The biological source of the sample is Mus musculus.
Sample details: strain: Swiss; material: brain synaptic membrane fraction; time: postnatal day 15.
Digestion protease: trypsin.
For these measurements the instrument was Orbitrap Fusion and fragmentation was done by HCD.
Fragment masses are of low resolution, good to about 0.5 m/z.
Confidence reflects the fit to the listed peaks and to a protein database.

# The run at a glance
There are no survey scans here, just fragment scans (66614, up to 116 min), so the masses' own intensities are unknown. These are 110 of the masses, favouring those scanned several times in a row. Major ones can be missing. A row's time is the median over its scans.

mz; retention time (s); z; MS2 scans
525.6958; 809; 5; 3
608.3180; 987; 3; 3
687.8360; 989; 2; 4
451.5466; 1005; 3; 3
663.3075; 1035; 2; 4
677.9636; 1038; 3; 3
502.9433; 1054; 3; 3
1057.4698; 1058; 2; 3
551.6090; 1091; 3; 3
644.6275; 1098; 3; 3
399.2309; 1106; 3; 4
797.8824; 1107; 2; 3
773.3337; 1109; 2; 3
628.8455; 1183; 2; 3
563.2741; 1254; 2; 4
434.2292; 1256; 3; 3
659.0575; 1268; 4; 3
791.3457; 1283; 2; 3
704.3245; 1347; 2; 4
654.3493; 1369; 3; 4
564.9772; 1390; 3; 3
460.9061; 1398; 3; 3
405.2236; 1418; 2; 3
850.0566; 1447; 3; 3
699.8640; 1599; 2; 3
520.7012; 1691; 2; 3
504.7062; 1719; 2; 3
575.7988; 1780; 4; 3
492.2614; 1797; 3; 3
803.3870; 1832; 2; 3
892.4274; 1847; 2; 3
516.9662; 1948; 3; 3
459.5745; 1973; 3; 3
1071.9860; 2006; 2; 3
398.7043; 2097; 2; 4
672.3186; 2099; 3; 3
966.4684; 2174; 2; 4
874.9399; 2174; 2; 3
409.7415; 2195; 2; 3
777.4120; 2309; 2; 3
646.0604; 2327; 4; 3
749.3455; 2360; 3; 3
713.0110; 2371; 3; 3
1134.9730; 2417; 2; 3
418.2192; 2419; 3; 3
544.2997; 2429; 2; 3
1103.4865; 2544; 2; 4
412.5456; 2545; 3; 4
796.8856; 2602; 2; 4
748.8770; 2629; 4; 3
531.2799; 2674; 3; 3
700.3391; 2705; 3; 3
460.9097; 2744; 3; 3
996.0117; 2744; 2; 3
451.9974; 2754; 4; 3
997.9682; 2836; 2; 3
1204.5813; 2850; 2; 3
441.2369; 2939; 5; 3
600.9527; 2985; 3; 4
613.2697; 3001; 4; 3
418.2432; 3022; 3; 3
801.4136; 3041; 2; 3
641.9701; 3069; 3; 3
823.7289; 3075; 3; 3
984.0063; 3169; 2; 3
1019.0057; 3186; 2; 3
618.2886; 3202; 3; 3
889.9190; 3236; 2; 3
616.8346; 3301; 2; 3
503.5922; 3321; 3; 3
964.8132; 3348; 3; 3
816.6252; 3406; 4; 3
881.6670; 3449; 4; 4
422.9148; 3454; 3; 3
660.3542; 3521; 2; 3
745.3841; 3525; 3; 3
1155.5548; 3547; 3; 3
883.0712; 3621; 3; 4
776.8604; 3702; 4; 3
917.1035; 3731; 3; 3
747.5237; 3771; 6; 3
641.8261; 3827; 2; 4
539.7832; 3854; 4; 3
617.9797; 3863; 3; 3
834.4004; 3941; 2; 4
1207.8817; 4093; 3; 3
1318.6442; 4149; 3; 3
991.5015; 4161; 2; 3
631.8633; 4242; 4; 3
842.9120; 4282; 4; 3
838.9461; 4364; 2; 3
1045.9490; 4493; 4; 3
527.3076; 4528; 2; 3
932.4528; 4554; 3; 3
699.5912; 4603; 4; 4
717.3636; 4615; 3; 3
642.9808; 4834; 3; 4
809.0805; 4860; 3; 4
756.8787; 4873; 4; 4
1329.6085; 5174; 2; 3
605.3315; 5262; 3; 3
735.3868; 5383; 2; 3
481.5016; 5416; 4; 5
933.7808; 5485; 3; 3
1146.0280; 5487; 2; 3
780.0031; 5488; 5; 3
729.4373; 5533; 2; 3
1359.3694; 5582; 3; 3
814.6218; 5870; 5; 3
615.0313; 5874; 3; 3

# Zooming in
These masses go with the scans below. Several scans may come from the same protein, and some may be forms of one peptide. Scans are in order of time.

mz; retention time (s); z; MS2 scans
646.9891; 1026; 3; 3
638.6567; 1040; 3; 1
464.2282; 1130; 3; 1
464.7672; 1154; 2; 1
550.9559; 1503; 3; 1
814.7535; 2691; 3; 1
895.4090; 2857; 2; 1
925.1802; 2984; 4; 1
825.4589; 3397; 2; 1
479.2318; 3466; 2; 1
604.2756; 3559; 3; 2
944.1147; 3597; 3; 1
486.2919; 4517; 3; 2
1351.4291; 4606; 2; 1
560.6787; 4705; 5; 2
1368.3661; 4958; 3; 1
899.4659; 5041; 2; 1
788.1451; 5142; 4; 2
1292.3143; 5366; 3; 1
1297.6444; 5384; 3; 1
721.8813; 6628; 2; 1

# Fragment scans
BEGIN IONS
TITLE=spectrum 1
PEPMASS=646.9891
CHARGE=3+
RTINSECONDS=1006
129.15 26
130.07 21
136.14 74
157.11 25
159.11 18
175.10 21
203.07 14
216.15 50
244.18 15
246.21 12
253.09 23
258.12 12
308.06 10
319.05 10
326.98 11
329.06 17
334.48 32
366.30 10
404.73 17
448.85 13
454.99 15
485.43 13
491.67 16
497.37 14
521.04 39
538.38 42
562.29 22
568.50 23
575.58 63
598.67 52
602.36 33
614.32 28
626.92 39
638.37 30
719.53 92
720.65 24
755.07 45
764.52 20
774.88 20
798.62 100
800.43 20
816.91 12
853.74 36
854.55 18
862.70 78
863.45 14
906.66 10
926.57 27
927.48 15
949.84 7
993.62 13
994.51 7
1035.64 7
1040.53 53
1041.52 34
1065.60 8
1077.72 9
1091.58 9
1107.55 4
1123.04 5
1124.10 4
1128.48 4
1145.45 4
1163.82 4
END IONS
Peptide call: none found

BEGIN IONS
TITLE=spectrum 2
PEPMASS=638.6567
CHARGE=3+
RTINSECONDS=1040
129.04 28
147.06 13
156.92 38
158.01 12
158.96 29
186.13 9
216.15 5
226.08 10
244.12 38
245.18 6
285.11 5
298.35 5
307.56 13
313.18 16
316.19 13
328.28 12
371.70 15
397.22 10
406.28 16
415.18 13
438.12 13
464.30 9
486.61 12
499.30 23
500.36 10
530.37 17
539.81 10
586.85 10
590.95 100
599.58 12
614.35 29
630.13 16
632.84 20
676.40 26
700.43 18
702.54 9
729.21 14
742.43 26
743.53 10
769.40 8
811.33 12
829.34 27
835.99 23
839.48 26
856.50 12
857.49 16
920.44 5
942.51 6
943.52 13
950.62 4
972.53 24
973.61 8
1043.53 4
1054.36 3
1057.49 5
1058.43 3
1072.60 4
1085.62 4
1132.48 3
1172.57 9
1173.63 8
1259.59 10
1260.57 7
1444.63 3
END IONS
Peptide call: RSPSADQSLDDSPSKVPK 99%
Protein: Potassium voltage-gated channel subfamily KQT member 2 (Kcnq2, Q9Z351)
Peaks accounted for: 147.06 [y1]; 328.28 [y6^2]; 742.43 [y7]; 857.49 [y8]; 972.53 [y9]; 486.61 [y9^2]; 1085.62 [y10]; 499.30 [b5]; 614.35 [b6]; 829.34 [b8]; 415.18 [b8^2]; 942.51 [b9]; 1057.49 [b10]; 1259.59 [b12]; 630.13 [b12^2]; 839.48 [y8-H2O]; 811.33 [b8-H2O]; 216.15 [a2]; 313.18 [a3]; 129.04 [a1 or y1-H2O]; 226.08 [b2-H2O or y2-H2O]; 244.12 [b2 or y2]; 371.70 [b7^2 or y7^2]; 586.85 [y11^2 or b11^2]; 835.99 [y16^2 or b16^2]; 1172.57 [b11 or y11]; 632.84 [precursor-H2O^3]; 500.36 [b5+i]; 743.53 [y7+i]; 973.61 [y9+i]; 1058.43 [b10+i]; 1260.57 [b12+i]

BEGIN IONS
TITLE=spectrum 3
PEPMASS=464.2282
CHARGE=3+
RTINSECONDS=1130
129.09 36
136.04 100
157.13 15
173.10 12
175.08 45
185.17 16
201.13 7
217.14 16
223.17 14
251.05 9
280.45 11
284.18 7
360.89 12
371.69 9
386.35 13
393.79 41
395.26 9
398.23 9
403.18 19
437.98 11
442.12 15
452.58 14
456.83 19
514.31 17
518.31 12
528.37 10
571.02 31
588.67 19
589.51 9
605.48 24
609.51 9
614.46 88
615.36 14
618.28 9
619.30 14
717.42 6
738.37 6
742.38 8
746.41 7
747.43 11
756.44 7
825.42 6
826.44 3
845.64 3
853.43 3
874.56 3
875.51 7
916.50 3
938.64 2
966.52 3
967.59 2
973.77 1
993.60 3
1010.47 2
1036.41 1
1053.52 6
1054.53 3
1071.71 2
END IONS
Peptide call: YSIDRHTDLDR 99%
Protein: Cadherin-11 (Cdh11, P55288)
Peaks accounted for: 175.08 [y1]; 403.18 [y3]; 518.31 [y4]; 619.30 [y5]; 756.44 [y6]; 456.83 [y7^2]; 514.31 [y8^2]; 571.02 [y9^2]; 614.46 [y10^2]; 251.05 [b2]; 157.13 [y1-H2O]; 738.37 [y6-H2O]; 1010.47 [y8-NH3]; 605.48 [y10-H2O^2]; 223.17 [a2]; 136.04 [Imm-Y]

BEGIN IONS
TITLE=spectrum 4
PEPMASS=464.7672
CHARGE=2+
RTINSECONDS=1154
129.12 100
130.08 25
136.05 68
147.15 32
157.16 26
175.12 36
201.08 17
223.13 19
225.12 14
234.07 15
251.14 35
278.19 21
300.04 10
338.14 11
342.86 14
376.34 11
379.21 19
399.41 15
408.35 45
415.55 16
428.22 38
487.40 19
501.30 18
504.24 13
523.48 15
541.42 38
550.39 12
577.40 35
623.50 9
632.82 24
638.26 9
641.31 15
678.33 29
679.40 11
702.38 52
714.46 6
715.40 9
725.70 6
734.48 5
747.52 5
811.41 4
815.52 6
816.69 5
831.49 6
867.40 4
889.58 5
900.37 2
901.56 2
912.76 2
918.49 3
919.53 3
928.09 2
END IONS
Peptide call: IHSLVTMK 99%
Protein: Regulator of G-protein signaling 12 (Rgs12, Q8CGE9)
Peaks accounted for: 147.15 [y1]; 278.19 [y2]; 379.21 [y3]; 678.33 [y6]; 815.52 [y7]; 408.35 [y7^2]; 251.14 [b2]; 338.14 [b3]; 550.39 [b5]; 129.12 [y1-H2O]; 399.41 [y7-H2O^2]; 223.13 [a2]; 679.40 [y6+i]

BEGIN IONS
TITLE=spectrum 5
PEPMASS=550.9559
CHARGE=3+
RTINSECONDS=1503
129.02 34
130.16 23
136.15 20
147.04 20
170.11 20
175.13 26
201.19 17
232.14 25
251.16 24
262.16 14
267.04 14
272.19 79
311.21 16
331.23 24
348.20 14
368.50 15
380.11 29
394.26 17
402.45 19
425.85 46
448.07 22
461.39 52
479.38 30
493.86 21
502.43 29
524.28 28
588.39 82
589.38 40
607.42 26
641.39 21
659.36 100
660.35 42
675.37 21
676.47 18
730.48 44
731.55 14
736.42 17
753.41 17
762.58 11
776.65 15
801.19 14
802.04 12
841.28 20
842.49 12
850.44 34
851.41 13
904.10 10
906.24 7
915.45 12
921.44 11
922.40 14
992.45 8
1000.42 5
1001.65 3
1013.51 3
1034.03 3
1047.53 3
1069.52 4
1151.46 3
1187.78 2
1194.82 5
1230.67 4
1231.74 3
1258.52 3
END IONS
Peptide call: IHEVQENAAAGTVVGR 99%
Protein: Cadherin-11 (Cdh11, P55288)
Peaks accounted for: 175.13 [y1]; 232.14 [y2]; 331.23 [y3]; 588.39 [y6]; 659.36 [y7]; 730.48 [y8]; 915.45 [y10]; 251.16 [b2]; 380.11 [b3]; 479.38 [b4]; 607.42 [b5]; 736.42 [b6]; 850.44 [b7]; 425.85 [b7^2]; 921.44 [b8]; 461.39 [b8^2]; 992.45 [b9]; 641.39 [y7-H2O]; 589.38 [y6+i]; 660.35 [y7+i]; 731.55 [y8+i]; 851.41 [b7+i]

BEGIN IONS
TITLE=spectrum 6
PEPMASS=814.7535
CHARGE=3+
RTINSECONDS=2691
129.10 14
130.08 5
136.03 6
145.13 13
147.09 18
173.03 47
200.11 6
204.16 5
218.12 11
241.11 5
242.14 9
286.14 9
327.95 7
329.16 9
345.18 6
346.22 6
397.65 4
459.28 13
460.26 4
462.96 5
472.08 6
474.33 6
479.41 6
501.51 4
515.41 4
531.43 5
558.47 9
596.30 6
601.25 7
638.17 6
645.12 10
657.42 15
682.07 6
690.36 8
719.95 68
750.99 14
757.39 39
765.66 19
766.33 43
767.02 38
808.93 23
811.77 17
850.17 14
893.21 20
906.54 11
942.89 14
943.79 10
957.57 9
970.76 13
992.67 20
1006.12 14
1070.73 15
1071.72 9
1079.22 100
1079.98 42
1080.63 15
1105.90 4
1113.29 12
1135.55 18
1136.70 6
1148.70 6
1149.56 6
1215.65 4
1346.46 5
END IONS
Peptide call: TALPNMDREAKEEYHVVIQAK 99%
Protein: Cadherin-11 (Cdh11, P55288)
Peaks accounted for: 147.09 [y1]; 218.12 [y2]; 459.28 [y4]; 558.47 [y5]; 657.42 [y6]; 397.65 [y7^2]; 957.57 [y8]; 1215.65 [y10]; 1079.22 [y18^2]; 719.95 [y18^3]; 1135.55 [y19^2]; 757.39 [y19^3]; 173.03 [b2]; 286.14 [b3]; 893.21 [b15^2]; 942.89 [b16^2]; 992.67 [b17^2]; 1113.29 [b19^2]; 1148.70 [b20^2]; 766.33 [b20^3]; 129.10 [y1-H2O]; 200.11 [y2-H2O]; 145.13 [a2]; 329.16 [y3-NH3 or y6^2]; 808.93 [precursor-H2O^3]; 136.03 [Imm-Y]; 460.26 [y4+i]

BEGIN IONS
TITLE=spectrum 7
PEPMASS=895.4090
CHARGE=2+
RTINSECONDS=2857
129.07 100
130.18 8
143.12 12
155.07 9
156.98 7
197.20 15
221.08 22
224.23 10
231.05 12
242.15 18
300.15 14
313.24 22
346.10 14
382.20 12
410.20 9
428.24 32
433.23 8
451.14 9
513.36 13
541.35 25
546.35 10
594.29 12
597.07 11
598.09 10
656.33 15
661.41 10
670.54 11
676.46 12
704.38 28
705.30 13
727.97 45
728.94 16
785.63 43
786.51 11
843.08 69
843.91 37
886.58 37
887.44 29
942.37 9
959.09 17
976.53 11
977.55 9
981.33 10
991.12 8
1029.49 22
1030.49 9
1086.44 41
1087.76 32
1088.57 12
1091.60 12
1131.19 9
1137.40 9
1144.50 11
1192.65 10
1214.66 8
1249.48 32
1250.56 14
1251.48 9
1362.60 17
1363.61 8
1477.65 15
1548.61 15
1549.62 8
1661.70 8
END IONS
Peptide call: KLADLYGSKDTFDDDS 99%
Protein: Cadherin-11 (Cdh11, P55288)
Peaks accounted for: 221.08 [y2]; 451.14 [y4]; 942.37 [y8]; 1029.49 [y9]; 1086.44 [y10]; 1249.48 [y11]; 1362.60 [y12]; 1477.65 [y13]; 1548.61 [y14]; 1661.70 [y15]; 242.15 [b2]; 313.24 [b3]; 428.24 [b4]; 541.35 [b5]; 704.38 [b6]; 976.53 [b9]; 1091.60 [b10]; 546.35 [b10^2]; 1192.65 [b11]; 597.07 [b11^2]; 670.54 [b12^2]; 727.97 [b13^2]; 785.63 [b14^2]; 843.08 [b15^2]; 433.23 [y4-H2O]; 224.23 [b2-H2O]; 410.20 [b4-H2O]; 513.36 [a5]; 676.46 [a6]; 886.58 [precursor-H2O^2]; 705.30 [b6+i]; 1030.49 [y9+i]; 1250.56 [y11+i]; 1363.61 [y12+i]; 1549.62 [y14+i]

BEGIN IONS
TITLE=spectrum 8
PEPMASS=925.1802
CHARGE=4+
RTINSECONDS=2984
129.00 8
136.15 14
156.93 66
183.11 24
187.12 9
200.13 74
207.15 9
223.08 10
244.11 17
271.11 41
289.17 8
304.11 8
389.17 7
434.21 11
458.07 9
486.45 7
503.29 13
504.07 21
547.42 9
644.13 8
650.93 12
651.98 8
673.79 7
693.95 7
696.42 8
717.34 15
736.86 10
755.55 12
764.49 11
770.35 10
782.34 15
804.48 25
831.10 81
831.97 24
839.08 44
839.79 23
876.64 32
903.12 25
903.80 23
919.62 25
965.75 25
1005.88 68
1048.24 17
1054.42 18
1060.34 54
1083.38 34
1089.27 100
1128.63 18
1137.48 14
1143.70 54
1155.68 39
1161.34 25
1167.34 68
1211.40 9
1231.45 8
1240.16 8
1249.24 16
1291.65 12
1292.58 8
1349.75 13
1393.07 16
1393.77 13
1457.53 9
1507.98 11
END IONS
Peptide call: AQAYSYTESDSGEPDHVTVPNSNSTQQGSLFRPK 99%
Protein: Protein sidekick-2 (Sdk2, Q6V4S5)
Peaks accounted for: 244.11 [y2]; 547.42 [y4]; 804.48 [y7]; 782.34 [y14^2]; 831.10 [y15^2]; 770.35 [y21^3]; 1291.65 [y24^2]; 1393.07 [y26^2]; 1457.53 [y27^2]; 1507.98 [y28^2]; 1005.88 [y28^3]; 1089.27 [y30^3]; 1167.34 [y32^3]; 200.13 [b2]; 271.11 [b3]; 434.21 [b4]; 919.62 [b17^2]; 129.00 [y1-H2O]; 183.11 [b2-NH3]; 503.29 [b5-H2O]; 136.15 [Imm-Y]

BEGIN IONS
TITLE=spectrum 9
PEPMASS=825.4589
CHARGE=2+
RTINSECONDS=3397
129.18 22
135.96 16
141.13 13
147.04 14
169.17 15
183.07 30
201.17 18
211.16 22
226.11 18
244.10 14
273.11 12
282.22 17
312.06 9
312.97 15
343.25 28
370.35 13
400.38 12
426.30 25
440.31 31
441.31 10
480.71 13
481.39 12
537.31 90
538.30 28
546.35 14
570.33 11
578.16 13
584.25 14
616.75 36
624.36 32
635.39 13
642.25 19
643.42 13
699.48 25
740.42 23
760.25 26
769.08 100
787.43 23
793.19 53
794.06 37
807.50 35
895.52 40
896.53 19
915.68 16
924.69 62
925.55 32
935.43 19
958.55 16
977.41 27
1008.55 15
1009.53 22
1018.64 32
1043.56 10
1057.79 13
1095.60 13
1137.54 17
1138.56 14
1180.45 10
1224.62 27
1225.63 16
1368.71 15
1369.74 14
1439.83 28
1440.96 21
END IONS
Peptide call: LPAGSSELALSSPPPVK 99%
Protein: Regulator of G-protein signaling 12 (Rgs12, Q8CGE9)
Peaks accounted for: 147.04 [y1]; 343.25 [y3]; 440.31 [y4]; 537.31 [y5]; 624.36 [y6]; 895.52 [y9]; 1137.54 [y11]; 1224.62 [y12]; 1368.71 [y14]; 1439.83 [y15]; 769.08 [y16^2]; 211.16 [b2]; 282.22 [b3]; 426.30 [b5]; 642.25 [b7]; 129.18 [y1-H2O]; 807.50 [y8-NH3]; 1095.60 [b12-H2O]; 183.07 [a2]; 1008.55 [y10 or b11-H2O]; 441.31 [y4+i]; 538.30 [y5+i]; 896.53 [y9+i]; 1138.56 [y11+i]; 1225.63 [y12+i]; 1369.74 [y14+i]; 1440.96 [y15+i]

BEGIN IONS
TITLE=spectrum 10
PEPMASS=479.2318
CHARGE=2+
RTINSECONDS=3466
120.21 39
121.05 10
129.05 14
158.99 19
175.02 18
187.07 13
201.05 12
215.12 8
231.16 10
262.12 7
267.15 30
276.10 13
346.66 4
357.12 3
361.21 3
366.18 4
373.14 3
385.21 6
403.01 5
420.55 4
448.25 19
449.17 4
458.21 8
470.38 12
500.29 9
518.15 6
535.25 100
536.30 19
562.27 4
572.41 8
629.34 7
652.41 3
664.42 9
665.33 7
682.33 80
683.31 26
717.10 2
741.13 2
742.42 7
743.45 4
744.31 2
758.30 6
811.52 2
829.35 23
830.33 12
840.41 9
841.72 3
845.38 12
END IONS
Peptide call: GAFFSWSR 99%
Protein: Regulator of G-protein signaling 12 (Rgs12, Q8CGE9)
Peaks accounted for: 175.02 [y1]; 262.12 [y2]; 448.25 [y3]; 535.25 [y4]; 682.33 [y5]; 829.35 [y6]; 129.05 [b2]; 276.10 [b3]; 518.15 [y4-NH3]; 470.38 [precursor-H2O^2]; 120.21 [Imm-F]; 158.99 [Imm-W]; 449.17 [y3+i]; 536.30 [y4+i]; 683.31 [y5+i]; 830.33 [y6+i]

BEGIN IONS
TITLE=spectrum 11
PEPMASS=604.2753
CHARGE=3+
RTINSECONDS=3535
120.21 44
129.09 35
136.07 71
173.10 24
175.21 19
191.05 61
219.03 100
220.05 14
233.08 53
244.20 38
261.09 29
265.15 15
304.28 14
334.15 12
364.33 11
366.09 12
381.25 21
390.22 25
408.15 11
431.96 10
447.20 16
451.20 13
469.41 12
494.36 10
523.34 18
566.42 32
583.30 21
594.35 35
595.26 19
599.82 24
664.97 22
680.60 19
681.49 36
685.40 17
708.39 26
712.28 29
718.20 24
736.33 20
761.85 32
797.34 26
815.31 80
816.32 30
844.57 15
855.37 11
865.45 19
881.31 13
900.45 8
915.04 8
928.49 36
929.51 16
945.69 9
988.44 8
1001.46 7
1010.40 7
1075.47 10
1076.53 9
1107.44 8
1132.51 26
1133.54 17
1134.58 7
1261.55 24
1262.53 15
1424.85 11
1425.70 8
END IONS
Peptide call: FAAPYEGFICESDHPK 99%
Protein: Cadherin-11 (Cdh11, P55288)
Peaks accounted for: 244.20 [y2]; 381.25 [y3]; 583.30 [y5]; 712.28 [y6]; 815.31 [y7]; 408.15 [y7^2]; 928.49 [y8]; 1075.47 [y9]; 1132.51 [y10]; 1261.55 [y11]; 219.03 [b2]; 736.33 [b7]; 129.09 [y1-H2O]; 191.05 [a2]; 797.34 [y7-H2O or y14^2]; 120.21 [Imm-F]; 136.07 [Imm-Y]; 816.32 [y7+i]; 929.51 [y8+i]; 1133.54 [y10+i]; 1262.53 [y11+i]

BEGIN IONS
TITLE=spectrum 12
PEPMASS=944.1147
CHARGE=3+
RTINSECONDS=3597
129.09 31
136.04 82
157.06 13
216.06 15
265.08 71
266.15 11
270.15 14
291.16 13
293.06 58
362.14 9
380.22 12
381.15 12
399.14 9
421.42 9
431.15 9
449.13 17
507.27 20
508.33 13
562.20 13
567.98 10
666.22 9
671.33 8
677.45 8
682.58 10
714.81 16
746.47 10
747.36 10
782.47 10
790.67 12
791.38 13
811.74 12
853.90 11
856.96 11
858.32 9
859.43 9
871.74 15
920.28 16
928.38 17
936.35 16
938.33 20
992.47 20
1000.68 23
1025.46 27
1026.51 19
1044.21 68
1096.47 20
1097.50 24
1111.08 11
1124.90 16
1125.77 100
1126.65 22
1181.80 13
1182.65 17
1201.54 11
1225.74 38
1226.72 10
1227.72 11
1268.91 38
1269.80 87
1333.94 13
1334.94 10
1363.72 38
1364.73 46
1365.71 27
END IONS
Peptide call: no peptide assigned

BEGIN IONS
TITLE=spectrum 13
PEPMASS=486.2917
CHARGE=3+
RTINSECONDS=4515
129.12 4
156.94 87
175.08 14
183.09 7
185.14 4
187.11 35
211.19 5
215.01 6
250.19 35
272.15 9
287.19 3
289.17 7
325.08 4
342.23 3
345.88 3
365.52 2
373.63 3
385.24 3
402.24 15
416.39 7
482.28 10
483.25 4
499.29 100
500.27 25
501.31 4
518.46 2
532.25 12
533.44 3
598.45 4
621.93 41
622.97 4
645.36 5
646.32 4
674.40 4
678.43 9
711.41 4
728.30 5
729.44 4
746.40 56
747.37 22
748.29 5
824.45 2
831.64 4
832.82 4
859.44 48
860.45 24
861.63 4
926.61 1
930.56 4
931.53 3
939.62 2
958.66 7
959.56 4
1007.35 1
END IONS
Peptide call: TLFRLDLVPINR 99%
Protein: Regulator of G-protein signaling 12 (Rgs12, Q8CGE9)
Peaks accounted for: 175.08 [y1]; 289.17 [y2]; 402.24 [y3]; 499.29 [y4]; 250.19 [y4^2]; 598.45 [y5]; 711.41 [y6]; 939.62 [y8]; 621.93 [y10^2]; 678.43 [y11^2]; 215.01 [b2]; 746.40 [b6]; 373.63 [b6^2]; 859.44 [b7]; 958.66 [b8]; 272.15 [y2-NH3]; 385.24 [y3-NH3]; 482.28 [y4-NH3]; 187.11 [a2]; 483.25 [y4-NH3+i]; 747.37 [b6+i]; 860.45 [b7+i]; 959.56 [b8+i]

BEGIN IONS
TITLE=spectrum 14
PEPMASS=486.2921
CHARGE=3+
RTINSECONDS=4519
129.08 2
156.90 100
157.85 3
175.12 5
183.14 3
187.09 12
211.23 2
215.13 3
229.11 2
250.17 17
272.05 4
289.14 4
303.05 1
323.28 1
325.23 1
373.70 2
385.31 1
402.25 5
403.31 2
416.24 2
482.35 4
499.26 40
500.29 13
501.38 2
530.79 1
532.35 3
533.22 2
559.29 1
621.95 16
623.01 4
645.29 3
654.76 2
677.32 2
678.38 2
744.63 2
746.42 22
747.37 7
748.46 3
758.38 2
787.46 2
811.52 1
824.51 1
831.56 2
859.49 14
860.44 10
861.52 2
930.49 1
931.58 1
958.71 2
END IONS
The same precursor as scan 13 and at about the same time. Shared peaks include that scan's b6, b7, y1, y2, y3, y4, y4^2 and y10^2.
Peptide call: TLFRLDLVPINR 99%
Protein: Regulator of G-protein signaling 12 (Rgs12, Q8CGE9)
Peaks accounted for: 175.12 [y1]; 289.14 [y2]; 402.25 [y3]; 499.26 [y4]; 250.17 [y4^2]; 621.95 [y10^2]; 215.13 [b2]; 746.42 [b6]; 859.49 [b7]; 272.05 [y2-NH3]; 482.35 [y4-NH3]; 187.09 [a2]; 747.37 [b6+i]; 860.44 [b7+i]

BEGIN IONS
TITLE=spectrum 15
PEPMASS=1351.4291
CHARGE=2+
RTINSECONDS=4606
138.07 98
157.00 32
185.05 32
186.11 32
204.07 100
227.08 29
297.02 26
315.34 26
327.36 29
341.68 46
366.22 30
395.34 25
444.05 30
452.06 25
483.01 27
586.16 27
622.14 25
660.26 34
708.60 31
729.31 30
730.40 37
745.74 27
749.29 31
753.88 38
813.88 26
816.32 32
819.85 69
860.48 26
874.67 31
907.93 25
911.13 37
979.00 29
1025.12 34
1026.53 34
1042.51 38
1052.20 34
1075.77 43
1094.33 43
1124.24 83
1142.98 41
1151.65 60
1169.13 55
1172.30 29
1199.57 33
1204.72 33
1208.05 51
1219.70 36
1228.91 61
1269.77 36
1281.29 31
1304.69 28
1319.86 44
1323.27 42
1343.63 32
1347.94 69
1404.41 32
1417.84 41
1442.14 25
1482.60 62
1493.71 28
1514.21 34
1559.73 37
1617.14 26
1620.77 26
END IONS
Peptide call: no confident match

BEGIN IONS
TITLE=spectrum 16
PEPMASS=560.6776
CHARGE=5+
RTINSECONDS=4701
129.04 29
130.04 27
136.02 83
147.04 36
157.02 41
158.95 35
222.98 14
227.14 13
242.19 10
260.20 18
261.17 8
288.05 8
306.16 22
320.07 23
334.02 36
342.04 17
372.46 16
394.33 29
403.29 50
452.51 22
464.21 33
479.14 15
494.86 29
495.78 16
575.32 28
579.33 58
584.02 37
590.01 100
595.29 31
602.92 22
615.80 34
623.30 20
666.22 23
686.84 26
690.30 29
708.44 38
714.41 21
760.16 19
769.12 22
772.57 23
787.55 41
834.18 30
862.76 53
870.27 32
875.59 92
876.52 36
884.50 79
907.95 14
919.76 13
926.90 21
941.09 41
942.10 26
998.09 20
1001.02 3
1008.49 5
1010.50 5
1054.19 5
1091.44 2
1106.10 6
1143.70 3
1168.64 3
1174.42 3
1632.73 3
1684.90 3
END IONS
Peptide call: YSIDRHTDLDRFFTINPEDGFIK 99%
Protein: Cadherin-11 (Cdh11, P55288)
Peaks accounted for: 147.04 [y1]; 260.20 [y2]; 464.21 [y4]; 579.33 [y5]; 708.44 [y6]; 403.29 [y7^2]; 714.41 [y12^2]; 479.14 [b4]; 772.57 [b6]; 494.86 [b8^2]; 686.84 [b11^2]; 760.16 [b12^2]; 834.18 [b13^2]; 884.50 [b14^2]; 590.01 [b14^3]; 941.09 [b15^2]; 998.09 [b16^2]; 1168.64 [b19^2]; 129.04 [y1-H2O]; 242.19 [y2-H2O]; 690.30 [y6-H2O]; 875.59 [b14-H2O^2]; 222.98 [a2]; 136.02 [Imm-Y]

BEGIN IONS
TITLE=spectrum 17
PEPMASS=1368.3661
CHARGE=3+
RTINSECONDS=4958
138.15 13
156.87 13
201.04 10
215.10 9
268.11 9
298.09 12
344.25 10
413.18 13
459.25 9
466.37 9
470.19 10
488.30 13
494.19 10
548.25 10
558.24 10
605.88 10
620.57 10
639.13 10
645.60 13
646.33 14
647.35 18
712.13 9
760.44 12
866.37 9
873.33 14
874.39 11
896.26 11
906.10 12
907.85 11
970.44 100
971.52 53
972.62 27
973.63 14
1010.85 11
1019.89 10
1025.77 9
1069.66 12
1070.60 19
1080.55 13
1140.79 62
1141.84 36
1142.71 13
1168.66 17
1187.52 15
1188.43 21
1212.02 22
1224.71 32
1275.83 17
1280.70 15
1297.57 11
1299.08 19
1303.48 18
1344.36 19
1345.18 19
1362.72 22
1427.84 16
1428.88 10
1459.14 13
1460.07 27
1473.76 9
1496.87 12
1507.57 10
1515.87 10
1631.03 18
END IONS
Peptide call: VTITLTDVNDNPPKFPQSVYQMSVSEAAVPGEEVGRVK isolated at M+1 80%
Protein: Cadherin-11 (Cdh11, P55288), if the peptide is right
Peaks accounted for: 459.25 [y4]; 558.24 [y5]; 344.25 [y6^2]; 970.44 [y9]; 1069.66 [y10]; 1140.79 [y11]; 1427.84 [y14]; 1297.57 [y24^2]; 1459.14 [y27^2]; 1515.87 [y28^2]; 201.04 [b2]; 1168.66 [b11-H2O]; 873.33 [y8 or y17^2]; 971.52 [y9+i]; 1141.84 [y11+i]; 1428.88 [y14+i]

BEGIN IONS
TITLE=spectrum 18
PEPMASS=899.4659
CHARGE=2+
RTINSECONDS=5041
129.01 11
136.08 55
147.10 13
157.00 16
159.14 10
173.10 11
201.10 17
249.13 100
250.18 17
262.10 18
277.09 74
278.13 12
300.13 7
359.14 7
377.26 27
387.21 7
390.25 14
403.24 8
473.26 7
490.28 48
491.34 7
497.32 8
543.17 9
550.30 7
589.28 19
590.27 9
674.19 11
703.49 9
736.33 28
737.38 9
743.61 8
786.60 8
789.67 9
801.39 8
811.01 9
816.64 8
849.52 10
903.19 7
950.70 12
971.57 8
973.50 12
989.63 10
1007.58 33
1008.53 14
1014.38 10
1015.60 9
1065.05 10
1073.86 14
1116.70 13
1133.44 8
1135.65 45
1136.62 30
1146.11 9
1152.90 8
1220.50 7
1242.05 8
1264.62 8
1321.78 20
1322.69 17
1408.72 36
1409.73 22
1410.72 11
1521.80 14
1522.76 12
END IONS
Peptide call: YILSGEGAGTIFVIDDK 99%
Protein: Cadherin-11 (Cdh11, P55288)
Peaks accounted for: 147.10 [y1]; 262.10 [y2]; 377.26 [y3]; 490.28 [y4]; 589.28 [y5]; 736.33 [y6]; 849.52 [y7]; 1007.58 [y9]; 1135.65 [y11]; 1264.62 [y12]; 1321.78 [y13]; 1408.72 [y14]; 1521.80 [y15]; 277.09 [b2]; 390.25 [b3]; 359.14 [y3-H2O]; 473.26 [y4-NH3]; 989.63 [y9-H2O]; 249.13 [a2]; 491.34 [y4+i]; 590.27 [y5+i]; 737.38 [y6+i]; 1008.53 [y9+i]; 1136.62 [y11+i]; 1322.69 [y13+i]; 1409.73 [y14+i]; 1522.76 [y15+i]

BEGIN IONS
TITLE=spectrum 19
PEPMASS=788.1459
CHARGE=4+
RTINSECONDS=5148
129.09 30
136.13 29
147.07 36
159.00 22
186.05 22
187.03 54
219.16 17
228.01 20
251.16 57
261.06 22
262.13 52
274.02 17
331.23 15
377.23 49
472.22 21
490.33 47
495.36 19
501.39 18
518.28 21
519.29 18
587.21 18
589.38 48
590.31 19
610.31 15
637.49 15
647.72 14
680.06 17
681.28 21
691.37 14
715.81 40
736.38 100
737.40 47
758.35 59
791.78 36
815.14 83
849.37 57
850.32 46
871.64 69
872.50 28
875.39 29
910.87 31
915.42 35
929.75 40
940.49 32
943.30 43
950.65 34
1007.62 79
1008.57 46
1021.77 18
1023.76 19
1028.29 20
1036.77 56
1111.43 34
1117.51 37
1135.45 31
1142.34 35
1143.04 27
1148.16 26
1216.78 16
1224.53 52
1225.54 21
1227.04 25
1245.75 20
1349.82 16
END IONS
Relative to scan 18, the neutral mass is about 1351.64 Da heavier. The peaks in common include scan 18's y2, y3, y4, y5, y6, y7, y9 and y11.
Peptide call: LHSDIDSGDGNIKYILSGEGAGTIFVIDDK 99%
Protein: Cadherin-11 (Cdh11, P55288)
Peaks accounted for: 147.07 [y1]; 262.13 [y2]; 377.23 [y3]; 490.33 [y4]; 589.38 [y5]; 736.38 [y6]; 849.37 [y7]; 950.65 [y8]; 1007.62 [y9]; 1135.45 [y11]; 251.16 [b2]; 681.28 [b6]; 940.49 [b9]; 1111.43 [b11]; 1224.53 [b12]; 758.35 [b14^2]; 815.14 [b15^2]; 871.64 [b16^2]; 915.42 [b17^2]; 610.31 [b17^3]; 943.30 [b18^2]; 1036.77 [b20^2]; 691.37 [b20^3]; 129.09 [y1-H2O]; 472.22 [y4-H2O]; 136.13 [Imm-Y]; 590.31 [y5+i]; 737.40 [y6+i]; 1008.57 [y9+i]; 1225.54 [b12+i]

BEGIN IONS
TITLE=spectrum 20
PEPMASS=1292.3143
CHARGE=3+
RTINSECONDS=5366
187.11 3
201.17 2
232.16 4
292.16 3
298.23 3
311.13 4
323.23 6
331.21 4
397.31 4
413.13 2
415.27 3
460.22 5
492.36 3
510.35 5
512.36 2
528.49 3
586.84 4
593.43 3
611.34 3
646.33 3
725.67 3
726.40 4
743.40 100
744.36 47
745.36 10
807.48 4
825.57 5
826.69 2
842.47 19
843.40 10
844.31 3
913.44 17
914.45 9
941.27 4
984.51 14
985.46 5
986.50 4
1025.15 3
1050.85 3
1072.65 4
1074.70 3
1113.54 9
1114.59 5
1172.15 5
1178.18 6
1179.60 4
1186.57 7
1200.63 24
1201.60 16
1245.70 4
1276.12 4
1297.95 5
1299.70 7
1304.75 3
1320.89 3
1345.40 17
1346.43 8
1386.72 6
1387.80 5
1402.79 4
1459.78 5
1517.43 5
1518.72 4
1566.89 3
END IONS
Peptide call: VTITLTDVNDNPPKFPQSVYQMSVSEAAVPGEEVGR 99%
Protein: Cadherin-11 (Cdh11, P55288)
Peaks accounted for: 232.16 [y2]; 331.21 [y3]; 460.22 [y4]; 646.33 [y6]; 743.40 [y7]; 842.47 [y8]; 913.44 [y9]; 984.51 [y10]; 1113.54 [y11]; 1200.63 [y12]; 1299.70 [y13]; 1386.72 [y14]; 1345.40 [y25^2]; 1459.78 [y27^2]; 201.17 [b2]; 415.27 [b4]; 1072.65 [b10]; 1186.57 [b11]; 1179.60 [b21^2]; 1517.43 [b28^2]; 397.31 [b4-H2O]; 510.35 [b5-H2O]; 611.34 [b6-H2O]; 914.45 [y9+i]; 985.46 [y10+i]; 1114.59 [y11+i]; 1201.60 [y12+i]; 1387.80 [y14+i]

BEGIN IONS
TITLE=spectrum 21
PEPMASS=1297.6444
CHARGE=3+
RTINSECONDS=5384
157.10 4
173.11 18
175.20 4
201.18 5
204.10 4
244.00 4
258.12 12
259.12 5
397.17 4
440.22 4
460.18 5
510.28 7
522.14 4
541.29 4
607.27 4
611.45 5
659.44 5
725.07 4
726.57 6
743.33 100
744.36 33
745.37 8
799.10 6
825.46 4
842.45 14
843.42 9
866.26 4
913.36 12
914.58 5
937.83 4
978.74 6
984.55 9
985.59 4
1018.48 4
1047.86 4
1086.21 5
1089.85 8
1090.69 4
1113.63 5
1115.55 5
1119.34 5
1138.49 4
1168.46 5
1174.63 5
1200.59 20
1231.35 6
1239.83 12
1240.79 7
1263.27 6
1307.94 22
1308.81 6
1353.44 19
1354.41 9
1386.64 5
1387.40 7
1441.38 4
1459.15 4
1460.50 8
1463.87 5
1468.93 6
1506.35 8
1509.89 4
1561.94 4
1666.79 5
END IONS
Against scan 20, the neutral mass is about 15.99 Da heavier. Recurring here: that scan's b2, y4, y7, y8, y9, y11, y12 and y14. Shifted by that mass, divided by the ion's charge: that scan's y25^2 to 1353.44.
Peptide call: VTITLTDVNDNPPKFPQSVYQM[Oxidation]SVSEAAVPGEEVGR 90%
Protein: Cadherin-11 (Cdh11, P55288)
Peaks accounted for: 175.20 [y1]; 460.18 [y4]; 743.33 [y7]; 842.45 [y8]; 913.36 [y9]; 1113.63 [y11]; 1200.59 [y12]; 1386.64 [y14]; 1353.44 [y25^2]; 201.18 [b2]; 1115.55 [b20^2]; 157.10 [y1-H2O]; 397.17 [b4-H2O]; 510.28 [b5-H2O]; 1168.46 [b11-H2O]; 173.11 [a2]; 984.55 [y10 or b18^2]

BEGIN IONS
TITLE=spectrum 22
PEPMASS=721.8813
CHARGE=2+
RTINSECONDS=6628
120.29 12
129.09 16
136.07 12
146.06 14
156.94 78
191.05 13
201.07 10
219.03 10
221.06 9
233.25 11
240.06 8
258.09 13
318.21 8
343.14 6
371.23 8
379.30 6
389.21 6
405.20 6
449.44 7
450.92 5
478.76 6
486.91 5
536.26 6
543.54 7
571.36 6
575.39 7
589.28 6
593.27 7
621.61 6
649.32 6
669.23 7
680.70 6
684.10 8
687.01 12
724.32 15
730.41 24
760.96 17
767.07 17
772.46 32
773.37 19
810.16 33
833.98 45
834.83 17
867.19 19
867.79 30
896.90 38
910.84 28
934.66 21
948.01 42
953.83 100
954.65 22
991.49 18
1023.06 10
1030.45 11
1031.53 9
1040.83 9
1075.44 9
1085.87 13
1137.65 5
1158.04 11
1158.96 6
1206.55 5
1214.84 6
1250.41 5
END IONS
Peptide call: unassigned

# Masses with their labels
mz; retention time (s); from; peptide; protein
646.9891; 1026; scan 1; no label; -
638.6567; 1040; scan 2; RSPSADQSLDDSPSKVPK; Kcnq2
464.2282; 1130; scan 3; YSIDRHTDLDR; Cdh11
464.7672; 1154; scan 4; IHSLVTMK; Rgs12
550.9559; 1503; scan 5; IHEVQENAAAGTVVGR; Cdh11
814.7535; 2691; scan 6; TALPNMDREAKEEYHVVIQAK; Cdh11
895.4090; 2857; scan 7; KLADLYGSKDTFDDDS; Cdh11
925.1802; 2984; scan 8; AQAYSYTESDSGEPDHVTVPNSNSTQQGSLFRPK; Sdk2
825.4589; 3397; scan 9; LPAGSSELALSSPPPVK; Rgs12
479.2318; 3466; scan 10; GAFFSWSR; Rgs12
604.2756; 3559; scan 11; FAAPYEGFICESDHPK; Cdh11
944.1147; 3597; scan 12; no label; -
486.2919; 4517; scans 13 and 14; TLFRLDLVPINR; Rgs12
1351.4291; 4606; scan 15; no label; -
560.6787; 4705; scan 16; YSIDRHTDLDRFFTINPEDGFIK; Cdh11
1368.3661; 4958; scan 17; VTITLTDVNDNPPKFPQSVYQMSVSEAAVPGEEVGRVK isolated at M+1 (uncertain); Cdh11, if the peptide is right
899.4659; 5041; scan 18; YILSGEGAGTIFVIDDK; Cdh11
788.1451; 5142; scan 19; LHSDIDSGDGNIKYILSGEGAGTIFVIDDK; Cdh11
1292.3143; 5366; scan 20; VTITLTDVNDNPPKFPQSVYQMSVSEAAVPGEEVGR; Cdh11
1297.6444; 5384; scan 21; VTITLTDVNDNPPKFPQSVYQM[Oxidation]SVSEAAVPGEEVGR; Cdh11
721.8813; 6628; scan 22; no label; -

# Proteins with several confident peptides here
- Scans 3, 5, 6, 7, 11, 16, 18, 19, 20 and 21: 9 peptides of Cadherin-11 (Cdh11, P55288). These scans cover residues 77-106, 219-239, 254-289, 389-404, 419-441, 488-503 and 781-796 of its 796 residues. Scan 17 may belong here too.
- Scans 4, 9, 10, 13 and 14: 4 peptides of Regulator of G-protein signaling 12 (Rgs12, Q8CGE9). These scans cover residues 267-274, 895-902, 1033-1044 and 1222-1238 of its 1381 residues.